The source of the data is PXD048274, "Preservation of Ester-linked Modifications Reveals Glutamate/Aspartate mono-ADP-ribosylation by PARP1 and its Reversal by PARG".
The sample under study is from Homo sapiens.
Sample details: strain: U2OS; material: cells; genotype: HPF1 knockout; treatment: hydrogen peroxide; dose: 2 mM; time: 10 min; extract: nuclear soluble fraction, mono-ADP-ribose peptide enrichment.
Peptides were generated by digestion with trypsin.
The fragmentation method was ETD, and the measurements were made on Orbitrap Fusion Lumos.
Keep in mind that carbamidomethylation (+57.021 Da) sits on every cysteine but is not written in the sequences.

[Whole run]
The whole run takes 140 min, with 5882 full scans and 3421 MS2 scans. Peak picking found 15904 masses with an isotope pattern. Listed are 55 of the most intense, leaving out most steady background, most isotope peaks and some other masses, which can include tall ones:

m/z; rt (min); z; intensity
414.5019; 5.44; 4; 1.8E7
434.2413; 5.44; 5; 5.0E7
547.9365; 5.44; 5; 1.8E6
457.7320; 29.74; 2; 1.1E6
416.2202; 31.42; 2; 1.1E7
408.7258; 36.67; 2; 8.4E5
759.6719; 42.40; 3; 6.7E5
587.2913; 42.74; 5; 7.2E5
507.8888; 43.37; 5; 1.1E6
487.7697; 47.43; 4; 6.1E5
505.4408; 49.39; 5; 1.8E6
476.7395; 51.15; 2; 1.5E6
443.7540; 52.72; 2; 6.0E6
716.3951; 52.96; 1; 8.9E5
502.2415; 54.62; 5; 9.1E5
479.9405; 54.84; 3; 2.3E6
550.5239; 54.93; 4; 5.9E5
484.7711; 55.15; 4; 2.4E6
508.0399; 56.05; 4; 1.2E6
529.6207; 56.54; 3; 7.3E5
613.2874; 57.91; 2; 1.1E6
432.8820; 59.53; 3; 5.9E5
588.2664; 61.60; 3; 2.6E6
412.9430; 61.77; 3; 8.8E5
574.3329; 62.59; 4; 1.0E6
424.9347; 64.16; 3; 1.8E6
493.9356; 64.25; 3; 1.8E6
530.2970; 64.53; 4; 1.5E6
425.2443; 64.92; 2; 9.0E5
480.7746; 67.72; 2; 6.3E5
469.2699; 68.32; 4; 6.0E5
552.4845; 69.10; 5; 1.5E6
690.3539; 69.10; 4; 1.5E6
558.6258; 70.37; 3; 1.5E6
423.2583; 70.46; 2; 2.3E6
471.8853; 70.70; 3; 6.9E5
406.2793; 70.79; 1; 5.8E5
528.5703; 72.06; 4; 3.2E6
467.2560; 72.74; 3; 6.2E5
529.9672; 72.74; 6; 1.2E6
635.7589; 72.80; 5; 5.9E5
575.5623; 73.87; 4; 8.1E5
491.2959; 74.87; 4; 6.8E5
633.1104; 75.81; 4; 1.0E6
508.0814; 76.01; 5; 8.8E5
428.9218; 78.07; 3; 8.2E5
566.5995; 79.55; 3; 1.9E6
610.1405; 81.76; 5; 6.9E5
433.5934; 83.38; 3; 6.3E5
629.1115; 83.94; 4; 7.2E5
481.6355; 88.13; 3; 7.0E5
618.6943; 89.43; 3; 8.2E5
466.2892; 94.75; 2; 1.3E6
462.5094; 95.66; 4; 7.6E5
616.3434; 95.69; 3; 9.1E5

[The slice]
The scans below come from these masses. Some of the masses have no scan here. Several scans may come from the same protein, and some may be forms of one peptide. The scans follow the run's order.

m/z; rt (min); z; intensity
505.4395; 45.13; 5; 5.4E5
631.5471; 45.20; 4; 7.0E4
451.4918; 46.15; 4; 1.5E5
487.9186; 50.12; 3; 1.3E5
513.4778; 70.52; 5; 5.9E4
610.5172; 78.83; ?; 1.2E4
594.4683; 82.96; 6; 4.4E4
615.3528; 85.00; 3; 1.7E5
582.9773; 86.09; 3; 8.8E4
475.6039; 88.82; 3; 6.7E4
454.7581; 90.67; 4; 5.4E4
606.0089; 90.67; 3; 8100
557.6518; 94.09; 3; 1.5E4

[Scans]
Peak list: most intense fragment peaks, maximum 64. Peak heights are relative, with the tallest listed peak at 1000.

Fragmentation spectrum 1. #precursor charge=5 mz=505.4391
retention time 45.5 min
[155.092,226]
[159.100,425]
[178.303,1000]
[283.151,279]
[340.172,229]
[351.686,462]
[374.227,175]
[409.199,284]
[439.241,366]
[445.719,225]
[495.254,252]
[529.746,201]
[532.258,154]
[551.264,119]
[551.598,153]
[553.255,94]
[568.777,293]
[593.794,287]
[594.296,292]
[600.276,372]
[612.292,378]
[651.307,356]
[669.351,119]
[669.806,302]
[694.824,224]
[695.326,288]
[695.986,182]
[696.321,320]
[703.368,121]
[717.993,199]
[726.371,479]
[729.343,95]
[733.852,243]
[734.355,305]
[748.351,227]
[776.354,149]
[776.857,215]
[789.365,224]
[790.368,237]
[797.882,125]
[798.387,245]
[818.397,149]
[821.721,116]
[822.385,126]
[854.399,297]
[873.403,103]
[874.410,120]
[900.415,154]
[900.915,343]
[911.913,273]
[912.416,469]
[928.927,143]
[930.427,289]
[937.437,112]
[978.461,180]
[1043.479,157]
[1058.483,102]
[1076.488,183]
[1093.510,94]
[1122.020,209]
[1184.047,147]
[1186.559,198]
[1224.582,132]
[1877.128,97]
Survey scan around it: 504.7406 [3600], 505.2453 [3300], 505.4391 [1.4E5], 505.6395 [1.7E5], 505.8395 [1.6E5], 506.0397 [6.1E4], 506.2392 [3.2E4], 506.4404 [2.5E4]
Potential peptides:
  HQGVMVGM[Oxidation]GQKDSYVGDEAQSKR - almost certain, 99%
Source protein: Actin, cytoplasmic 2 (ACTG1, P63261) (or a close relative)
Matched peaks:
c1 155.092
z1 159.100
c2 283.151
c3 340.172
z6++ 351.686
z3 374.227
z7++ 409.199
c4 439.241
c10++ 529.746
z14+++ 532.258
z15+++ 551.264
z15+++ isotope 551.598
z10++ 568.777
c11++ 593.794
c11++ isotope 594.296
z16+++ 600.276
z11++ 612.292
c12++ 651.307
c6 669.351
z12++ 669.806
c13++ 694.824
c13++ isotope 695.326
z19+++ 695.986
z19+++ isotope 696.321
z6+H 703.368
c7 726.371
z13++ 733.852
z13++ isotope 734.355
c14++ 776.354
c14++ isotope 776.857
c22+++ 789.365
z14++ 797.882
z7+H 818.397
c16++ 854.399
c8 873.403
z8 874.410
c17++ 911.913
c17++ isotope 912.416
c9 930.427
z19++ 1043.479
c10 1058.483
z11+H 1224.582

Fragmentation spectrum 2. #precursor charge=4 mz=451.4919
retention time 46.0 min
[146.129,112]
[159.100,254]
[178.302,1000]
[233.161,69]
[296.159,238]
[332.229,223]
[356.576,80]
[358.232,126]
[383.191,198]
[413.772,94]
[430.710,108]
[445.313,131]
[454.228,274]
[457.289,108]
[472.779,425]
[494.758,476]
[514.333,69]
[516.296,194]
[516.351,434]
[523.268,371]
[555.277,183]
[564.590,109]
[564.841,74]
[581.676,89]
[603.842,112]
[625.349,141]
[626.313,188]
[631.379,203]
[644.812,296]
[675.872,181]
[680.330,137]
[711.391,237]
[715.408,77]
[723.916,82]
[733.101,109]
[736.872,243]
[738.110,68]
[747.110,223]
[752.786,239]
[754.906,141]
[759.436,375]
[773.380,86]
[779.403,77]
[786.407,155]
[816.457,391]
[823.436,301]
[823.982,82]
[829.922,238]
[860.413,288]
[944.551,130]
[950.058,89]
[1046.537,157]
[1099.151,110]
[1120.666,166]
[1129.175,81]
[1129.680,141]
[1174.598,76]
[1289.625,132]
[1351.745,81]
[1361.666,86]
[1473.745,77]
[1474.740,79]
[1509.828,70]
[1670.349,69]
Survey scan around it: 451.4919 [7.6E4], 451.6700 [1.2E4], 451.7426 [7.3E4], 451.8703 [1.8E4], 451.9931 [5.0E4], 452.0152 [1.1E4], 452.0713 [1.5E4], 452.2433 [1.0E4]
Potential peptides:
  KSVLADQGKSFATASHR - almost certain, 99%
Source protein: Bcl-2-associated transcription factor 1 (BCLAF1, Q9NYF8)
Matched peaks:
c1 146.129
z1 159.100
c2 233.161
z2 296.159
c3 332.229
z3 383.191
z8++ 430.710
c4 445.313
z4 454.228
c9++ 472.779
z9++ 494.758
c10++ 516.296
c5 516.351
z10++ 523.268
z5 555.277
c12++ 625.349
z6 626.313
c6 631.379
z12++ 644.812
c13++ 675.872
z13++ 680.330
c14++ 711.391
z14++ 736.872
c15++ 754.906
c7 759.436
z7 773.380
z15++ 786.407
c8 816.457
c16++ 823.436
z16++ 829.922
z8 860.413
c9 944.551
z10+H 1046.537
z11+H 1174.598
z12+H 1289.625
z14+H 1473.745
z14+H isotope 1474.740

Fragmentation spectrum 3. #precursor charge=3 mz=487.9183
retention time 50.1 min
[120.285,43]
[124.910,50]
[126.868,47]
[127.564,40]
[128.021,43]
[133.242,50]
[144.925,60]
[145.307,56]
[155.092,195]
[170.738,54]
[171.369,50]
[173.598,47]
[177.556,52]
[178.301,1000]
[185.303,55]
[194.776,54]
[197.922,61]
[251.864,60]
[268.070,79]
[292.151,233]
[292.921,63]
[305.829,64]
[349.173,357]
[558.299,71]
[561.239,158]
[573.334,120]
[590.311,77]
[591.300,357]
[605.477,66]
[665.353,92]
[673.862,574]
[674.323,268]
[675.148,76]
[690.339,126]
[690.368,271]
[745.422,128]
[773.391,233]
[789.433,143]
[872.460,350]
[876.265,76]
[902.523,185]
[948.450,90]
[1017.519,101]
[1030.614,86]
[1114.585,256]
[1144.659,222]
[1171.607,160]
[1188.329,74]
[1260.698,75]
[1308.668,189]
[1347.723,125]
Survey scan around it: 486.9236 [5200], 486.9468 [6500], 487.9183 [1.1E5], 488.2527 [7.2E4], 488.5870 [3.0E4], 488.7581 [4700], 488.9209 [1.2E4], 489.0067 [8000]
Potential peptides:
  HHGLEVVIKNDSN - almost certain, 99%
Source protein: Upstream stimulatory factor 1 (USF1, P22415)
Matched peaks:
c1 155.092
c2 292.151
c3 349.173
z5 561.239
c5 591.300
c12++ 673.862
z6 674.323
y6 690.339
c6 690.368
z7 773.391
c7 789.433
z8 872.460
c8 902.523
y9 1017.519
c9 1030.614
z10 1114.585
c10 1144.659
z11 1171.607
z12 1308.668

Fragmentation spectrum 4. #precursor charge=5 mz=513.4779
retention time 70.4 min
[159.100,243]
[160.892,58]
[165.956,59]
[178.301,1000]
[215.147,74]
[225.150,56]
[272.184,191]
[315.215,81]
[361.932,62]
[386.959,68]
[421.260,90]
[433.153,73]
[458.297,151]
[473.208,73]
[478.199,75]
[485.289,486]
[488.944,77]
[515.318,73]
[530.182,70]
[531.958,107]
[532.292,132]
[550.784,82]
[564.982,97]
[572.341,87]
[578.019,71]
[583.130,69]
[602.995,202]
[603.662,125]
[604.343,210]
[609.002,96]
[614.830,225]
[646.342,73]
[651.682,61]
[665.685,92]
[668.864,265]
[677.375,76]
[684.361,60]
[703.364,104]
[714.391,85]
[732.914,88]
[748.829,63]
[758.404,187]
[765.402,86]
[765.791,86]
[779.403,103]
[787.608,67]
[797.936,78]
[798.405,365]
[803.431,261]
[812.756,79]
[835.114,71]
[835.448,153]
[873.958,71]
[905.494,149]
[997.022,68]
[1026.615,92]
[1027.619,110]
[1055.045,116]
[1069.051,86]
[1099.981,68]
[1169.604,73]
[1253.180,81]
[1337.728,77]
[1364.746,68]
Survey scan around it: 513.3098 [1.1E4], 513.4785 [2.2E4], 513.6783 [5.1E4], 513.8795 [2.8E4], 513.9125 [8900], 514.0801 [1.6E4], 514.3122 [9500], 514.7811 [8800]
Potential peptides:
  LVEVNGENVEKETHQQVVSRIR - almost certain, 99%
Source protein: Na(+)/H(+) exchange regulatory cofactor NHE-RF1 (NHERF1, O14745)
Matched peaks:
z1 159.100
z2 272.184
z7++ 421.260
c4 458.297
z8++ 485.289
z12+++ 488.944
z4 515.318
z13+++ 531.958
z13+++ isotope 532.292
z14+++ 564.982
c5 572.341
z15+++ 602.995
z10++ 604.343
c11++ 614.830
z11++ 668.864
z12++ 732.914
c7 758.404
c14++ 798.405
z17++ 997.022
c19++ 1069.051
z11+H 1337.728

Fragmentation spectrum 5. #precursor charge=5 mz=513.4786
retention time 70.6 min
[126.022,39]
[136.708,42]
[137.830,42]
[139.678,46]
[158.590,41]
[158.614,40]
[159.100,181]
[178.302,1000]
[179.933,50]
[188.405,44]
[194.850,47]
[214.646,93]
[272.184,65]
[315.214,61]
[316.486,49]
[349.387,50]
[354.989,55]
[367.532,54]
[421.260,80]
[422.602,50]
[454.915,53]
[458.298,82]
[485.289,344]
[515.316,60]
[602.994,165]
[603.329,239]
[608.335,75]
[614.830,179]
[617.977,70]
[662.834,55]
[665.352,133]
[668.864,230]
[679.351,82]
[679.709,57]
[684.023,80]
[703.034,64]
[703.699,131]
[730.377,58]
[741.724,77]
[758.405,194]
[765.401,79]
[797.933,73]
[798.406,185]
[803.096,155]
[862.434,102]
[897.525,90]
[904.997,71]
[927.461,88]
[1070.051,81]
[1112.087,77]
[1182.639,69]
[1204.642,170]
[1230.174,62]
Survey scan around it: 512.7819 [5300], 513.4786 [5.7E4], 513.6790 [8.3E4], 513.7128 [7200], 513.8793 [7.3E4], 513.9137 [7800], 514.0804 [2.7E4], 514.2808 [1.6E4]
The same precursor as scan 4 and at about the same time. Shared peaks include scan 4's c14++, z1, z2, z4, z7++, z8++, z11++ and z15+++.
Potential peptides:
  LVEVNGENVEKETHQQVVSRIR - almost certain, 99%
Source protein: Na(+)/H(+) exchange regulatory cofactor NHE-RF1 (NHERF1, O14745)
Matched peaks:
z1 159.100
z3++ 214.646
z2 272.184
z7++ 421.260
c4 458.298
z8++ 485.289
z4 515.316
z15+++ 602.994
z15+++ isotope 603.329
c11++ 614.830
c16+++ 617.977
z11++ 668.864
c12++ 679.351
c18+++ 684.023
z18+++ 703.034
c7 758.405
c14++ 798.406
c15++ 862.434

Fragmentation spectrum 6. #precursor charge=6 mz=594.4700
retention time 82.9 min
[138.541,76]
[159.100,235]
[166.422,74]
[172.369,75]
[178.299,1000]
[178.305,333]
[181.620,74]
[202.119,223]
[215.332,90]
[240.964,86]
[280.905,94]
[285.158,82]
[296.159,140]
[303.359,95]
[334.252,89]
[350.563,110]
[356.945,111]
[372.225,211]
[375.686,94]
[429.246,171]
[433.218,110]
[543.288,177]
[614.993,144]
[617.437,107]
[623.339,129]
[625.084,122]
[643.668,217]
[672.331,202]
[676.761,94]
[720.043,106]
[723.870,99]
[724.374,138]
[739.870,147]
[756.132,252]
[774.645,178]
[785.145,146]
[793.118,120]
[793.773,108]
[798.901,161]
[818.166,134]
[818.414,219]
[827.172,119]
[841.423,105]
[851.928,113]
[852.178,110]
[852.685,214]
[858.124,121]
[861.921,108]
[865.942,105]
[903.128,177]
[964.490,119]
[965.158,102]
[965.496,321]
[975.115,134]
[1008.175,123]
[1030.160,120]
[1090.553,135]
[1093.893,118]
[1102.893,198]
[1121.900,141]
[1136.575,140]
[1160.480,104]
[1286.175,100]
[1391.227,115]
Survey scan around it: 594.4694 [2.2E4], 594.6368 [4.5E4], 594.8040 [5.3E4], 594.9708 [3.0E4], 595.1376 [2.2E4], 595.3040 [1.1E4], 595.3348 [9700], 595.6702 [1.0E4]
Potential peptides:
  SPGLGGGEGGSHGVIQDLSILHQHVQQQPAQHHR - highly likely, 90%
Source protein: Zinc finger protein 281 (ZNF281, Q9Y2X9)
Matched peaks:
z1 159.100
c2 202.119
z2 296.159
c4 372.225
c5 429.246
z3 433.218
c7 543.288
c8 672.331
c18++ 818.414
c19++ 861.921
z16++ 964.490

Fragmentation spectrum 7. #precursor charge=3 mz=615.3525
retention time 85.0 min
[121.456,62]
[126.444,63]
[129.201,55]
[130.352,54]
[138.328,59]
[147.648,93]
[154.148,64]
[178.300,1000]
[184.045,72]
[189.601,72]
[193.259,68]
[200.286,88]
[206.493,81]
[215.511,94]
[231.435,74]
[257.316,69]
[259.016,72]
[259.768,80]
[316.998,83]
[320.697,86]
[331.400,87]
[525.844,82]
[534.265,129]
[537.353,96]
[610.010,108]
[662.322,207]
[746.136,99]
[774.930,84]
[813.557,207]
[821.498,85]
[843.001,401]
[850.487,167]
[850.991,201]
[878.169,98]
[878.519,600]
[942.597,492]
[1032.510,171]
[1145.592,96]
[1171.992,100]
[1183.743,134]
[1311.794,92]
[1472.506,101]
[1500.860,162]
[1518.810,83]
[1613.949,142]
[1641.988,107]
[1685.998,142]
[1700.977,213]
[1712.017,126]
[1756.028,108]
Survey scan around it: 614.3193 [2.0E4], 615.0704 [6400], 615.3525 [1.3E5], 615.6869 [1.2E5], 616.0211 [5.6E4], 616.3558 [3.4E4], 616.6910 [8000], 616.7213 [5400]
Potential peptides:
  QSILILKEQIQKSTGAS - highly likely, 90%
Source protein: Cleavage stimulation factor subunit 2 tau variant (CSTF2T, Q9H0L4)
Matched peaks:
z6 534.265
z7 662.322
c7 813.557
c15++ 843.001
z16++ 850.487
z16++ isotope 850.991
c16++ 878.519
c8 942.597
z10 1032.510
c10 1183.743
c11 1311.794
z14+H 1500.860
z15+H 1613.949
z16+H 1700.977
c16 1756.028

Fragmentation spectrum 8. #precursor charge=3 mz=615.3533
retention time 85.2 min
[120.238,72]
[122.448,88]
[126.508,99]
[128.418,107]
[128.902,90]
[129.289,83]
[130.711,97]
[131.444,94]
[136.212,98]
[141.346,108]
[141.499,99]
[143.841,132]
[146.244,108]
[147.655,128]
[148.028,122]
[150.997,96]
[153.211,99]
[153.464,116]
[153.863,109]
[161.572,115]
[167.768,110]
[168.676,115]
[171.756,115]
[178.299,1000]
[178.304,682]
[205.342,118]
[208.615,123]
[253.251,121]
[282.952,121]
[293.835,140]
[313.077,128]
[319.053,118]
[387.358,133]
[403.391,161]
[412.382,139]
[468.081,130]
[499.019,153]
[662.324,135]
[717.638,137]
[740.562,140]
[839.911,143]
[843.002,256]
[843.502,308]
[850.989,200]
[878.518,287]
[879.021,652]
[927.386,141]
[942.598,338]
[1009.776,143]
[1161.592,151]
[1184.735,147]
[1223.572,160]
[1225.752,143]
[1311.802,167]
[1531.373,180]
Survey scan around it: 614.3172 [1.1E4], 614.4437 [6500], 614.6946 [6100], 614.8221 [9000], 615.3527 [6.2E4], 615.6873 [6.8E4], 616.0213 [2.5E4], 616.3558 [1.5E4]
Same precursor as scan 7 and at about the same time. The peaks in common include scan 7's c8, c11, c15++, c16++ and z7.
Potential peptides:
  QSILILKEQIQKSTGAS - highly likely, 90%
Source protein: Cleavage stimulation factor subunit 2 tau variant (CSTF2T, Q9H0L4)
Matched peaks:
z7 662.324
c15++ 843.002
c15++ isotope 843.502
c16++ 878.518
c8 942.598
c11 1311.802

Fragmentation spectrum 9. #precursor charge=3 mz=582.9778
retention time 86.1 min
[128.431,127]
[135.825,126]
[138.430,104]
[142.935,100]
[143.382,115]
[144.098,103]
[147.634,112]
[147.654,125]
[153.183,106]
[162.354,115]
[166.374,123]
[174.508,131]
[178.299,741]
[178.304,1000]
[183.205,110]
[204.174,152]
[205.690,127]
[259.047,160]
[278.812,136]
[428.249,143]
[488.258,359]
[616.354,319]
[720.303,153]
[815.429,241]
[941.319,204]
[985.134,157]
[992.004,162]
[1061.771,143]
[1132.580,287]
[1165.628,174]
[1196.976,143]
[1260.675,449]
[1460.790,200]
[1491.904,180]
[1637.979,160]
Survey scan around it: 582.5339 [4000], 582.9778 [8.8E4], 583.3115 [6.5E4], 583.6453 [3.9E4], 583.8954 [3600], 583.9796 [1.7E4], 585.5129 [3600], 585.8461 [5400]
Potential peptides:
  TVVTGIEMFHKSLER - highly likely, 90%
Source protein: Elongation factor Tu, mitochondrial (TUFM, P49411)
Matched peaks:
z4 488.258
z5 616.354
z14++ 815.429
c10 1132.580
c11 1260.675
c13 1460.790

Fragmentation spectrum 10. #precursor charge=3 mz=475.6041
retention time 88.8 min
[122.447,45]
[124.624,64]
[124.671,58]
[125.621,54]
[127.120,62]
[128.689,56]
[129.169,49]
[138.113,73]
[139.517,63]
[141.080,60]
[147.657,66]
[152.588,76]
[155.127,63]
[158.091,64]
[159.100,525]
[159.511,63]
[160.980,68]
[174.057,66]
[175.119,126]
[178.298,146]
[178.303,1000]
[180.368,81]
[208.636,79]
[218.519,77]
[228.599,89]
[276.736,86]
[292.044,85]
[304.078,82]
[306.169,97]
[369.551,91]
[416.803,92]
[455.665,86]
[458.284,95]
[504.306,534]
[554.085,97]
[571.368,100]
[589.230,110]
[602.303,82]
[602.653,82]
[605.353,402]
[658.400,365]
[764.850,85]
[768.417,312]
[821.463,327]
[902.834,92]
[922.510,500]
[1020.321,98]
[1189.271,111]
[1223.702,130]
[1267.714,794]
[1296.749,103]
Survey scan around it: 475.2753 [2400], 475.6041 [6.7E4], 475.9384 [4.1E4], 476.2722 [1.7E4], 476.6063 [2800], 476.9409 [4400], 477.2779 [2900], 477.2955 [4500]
Potential peptides:
  NGRIISYTVVFR - almost certain, 99%
Source protein: Receptor-type tyrosine-protein phosphatase F (PTPRF, P10586)
Matched peaks:
z1 159.100
y1 175.119
z2 306.169
c4 458.284
z4 504.306
c5 571.368
z5 605.353
c6 658.400
z6 768.417
c7 821.463
c8 922.510
c11 1267.714

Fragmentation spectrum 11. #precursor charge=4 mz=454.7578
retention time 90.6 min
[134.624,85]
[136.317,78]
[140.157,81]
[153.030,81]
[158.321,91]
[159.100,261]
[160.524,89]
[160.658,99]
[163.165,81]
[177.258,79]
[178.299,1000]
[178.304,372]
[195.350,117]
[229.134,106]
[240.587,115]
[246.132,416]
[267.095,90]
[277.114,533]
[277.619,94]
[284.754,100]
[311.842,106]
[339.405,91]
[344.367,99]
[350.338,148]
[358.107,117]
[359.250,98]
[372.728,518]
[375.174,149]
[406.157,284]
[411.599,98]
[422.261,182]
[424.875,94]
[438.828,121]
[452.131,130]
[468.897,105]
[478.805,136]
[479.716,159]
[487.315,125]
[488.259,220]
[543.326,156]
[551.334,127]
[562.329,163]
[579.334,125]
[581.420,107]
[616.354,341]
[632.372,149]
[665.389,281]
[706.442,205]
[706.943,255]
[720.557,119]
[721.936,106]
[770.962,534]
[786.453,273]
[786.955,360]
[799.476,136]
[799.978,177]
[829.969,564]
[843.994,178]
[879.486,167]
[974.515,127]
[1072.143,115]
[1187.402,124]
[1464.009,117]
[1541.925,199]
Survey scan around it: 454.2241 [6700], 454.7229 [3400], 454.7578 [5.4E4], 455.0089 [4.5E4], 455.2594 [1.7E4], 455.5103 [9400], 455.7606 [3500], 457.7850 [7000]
Potential peptides:
  DSGEKVVEIVKKLESR - almost certain, 99%
Source protein: U4/U6.U5 tri-snRNP-associated protein 1 (SART1, O43290)
Matched peaks:
z1 159.100
z2 246.132
c3 277.114
z6++ 372.728
z3 375.174
c4 406.157
z7++ 422.261
z8++ 478.805
z4 488.259
z9++ 543.326
z15+++ 562.329
z5 616.354
y5 632.372
c12++ 665.389
z12++ 706.442
z12++ isotope 706.943
c13++ 721.936
z13++ 770.962
c14++ 786.453
c14++ isotope 786.955
z14++ 799.476
z14++ isotope 799.978
c15++ 829.969
c9 974.515
z13+H 1541.925

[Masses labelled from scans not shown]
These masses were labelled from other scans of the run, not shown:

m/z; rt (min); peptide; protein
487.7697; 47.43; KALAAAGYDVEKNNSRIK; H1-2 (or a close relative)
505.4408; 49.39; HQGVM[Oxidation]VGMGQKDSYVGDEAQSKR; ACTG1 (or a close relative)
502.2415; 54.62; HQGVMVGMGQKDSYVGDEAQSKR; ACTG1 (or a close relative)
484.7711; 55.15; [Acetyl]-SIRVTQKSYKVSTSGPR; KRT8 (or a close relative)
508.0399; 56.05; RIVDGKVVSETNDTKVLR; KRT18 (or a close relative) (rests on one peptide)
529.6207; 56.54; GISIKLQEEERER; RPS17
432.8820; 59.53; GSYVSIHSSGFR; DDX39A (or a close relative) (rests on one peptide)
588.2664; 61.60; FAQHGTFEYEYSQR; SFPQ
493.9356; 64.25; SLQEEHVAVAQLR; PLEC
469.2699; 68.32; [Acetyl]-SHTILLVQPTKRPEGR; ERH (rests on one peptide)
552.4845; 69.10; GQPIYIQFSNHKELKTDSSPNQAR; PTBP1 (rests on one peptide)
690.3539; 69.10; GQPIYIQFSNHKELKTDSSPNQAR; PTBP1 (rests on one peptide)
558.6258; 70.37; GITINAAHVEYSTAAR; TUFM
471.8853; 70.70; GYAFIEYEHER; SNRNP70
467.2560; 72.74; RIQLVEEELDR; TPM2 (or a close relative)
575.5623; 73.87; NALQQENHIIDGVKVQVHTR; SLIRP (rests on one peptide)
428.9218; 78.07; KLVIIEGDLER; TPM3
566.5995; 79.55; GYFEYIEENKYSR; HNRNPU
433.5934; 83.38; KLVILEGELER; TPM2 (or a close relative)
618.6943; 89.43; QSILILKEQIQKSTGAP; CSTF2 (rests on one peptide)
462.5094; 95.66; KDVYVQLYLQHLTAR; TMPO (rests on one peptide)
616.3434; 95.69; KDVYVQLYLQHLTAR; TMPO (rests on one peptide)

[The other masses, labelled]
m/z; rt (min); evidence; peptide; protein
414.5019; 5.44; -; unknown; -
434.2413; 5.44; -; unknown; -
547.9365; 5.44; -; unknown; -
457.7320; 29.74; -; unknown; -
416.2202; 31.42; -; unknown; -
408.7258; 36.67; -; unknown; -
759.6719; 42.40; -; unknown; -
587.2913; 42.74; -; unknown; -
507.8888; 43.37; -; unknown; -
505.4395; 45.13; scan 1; HQGVMVGM[Oxidation]GQKDSYVGDEAQSKR; ACTG1 (or a close relative)
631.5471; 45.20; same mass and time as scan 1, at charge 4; HQGVMVGM[Oxidation]GQKDSYVGDEAQSKR; ACTG1 (or a close relative)
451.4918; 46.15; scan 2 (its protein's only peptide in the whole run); KSVLADQGKSFATASHR; BCLAF1 (rests on one peptide)
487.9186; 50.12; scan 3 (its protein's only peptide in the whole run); HHGLEVVIKNDSN; USF1 (rests on one peptide)
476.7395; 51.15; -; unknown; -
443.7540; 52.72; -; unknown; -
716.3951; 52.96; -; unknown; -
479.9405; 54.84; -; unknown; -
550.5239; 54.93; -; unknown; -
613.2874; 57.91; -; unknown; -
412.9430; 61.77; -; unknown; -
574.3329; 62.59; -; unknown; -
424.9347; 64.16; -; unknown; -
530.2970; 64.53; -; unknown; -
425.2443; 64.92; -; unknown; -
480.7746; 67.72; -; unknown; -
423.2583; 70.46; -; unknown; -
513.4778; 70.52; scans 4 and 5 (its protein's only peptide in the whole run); LVEVNGENVEKETHQQVVSRIR; NHERF1 (rests on one peptide)
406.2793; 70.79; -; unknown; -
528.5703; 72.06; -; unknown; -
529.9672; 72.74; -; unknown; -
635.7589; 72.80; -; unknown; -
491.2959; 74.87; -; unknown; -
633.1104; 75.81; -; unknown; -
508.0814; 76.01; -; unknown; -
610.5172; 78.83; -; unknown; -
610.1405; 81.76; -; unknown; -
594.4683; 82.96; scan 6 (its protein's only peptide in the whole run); SPGLGGGEGGSHGVIQDLSILHQHVQQQPAQHHR; ZNF281 (rests on one peptide)
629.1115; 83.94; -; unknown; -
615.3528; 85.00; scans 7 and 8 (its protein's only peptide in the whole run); QSILILKEQIQKSTGAS; CSTF2T (rests on one peptide)
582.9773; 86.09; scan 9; TVVTGIEMFHKSLER; TUFM
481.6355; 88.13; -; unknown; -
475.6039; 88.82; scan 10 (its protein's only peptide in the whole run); NGRIISYTVVFR; PTPRF (rests on one peptide)
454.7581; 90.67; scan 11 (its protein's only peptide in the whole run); DSGEKVVEIVKKLESR; SART1 (rests on one peptide)
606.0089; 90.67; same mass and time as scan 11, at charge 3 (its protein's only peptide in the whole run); DSGEKVVEIVKKLESR; SART1 (rests on one peptide)
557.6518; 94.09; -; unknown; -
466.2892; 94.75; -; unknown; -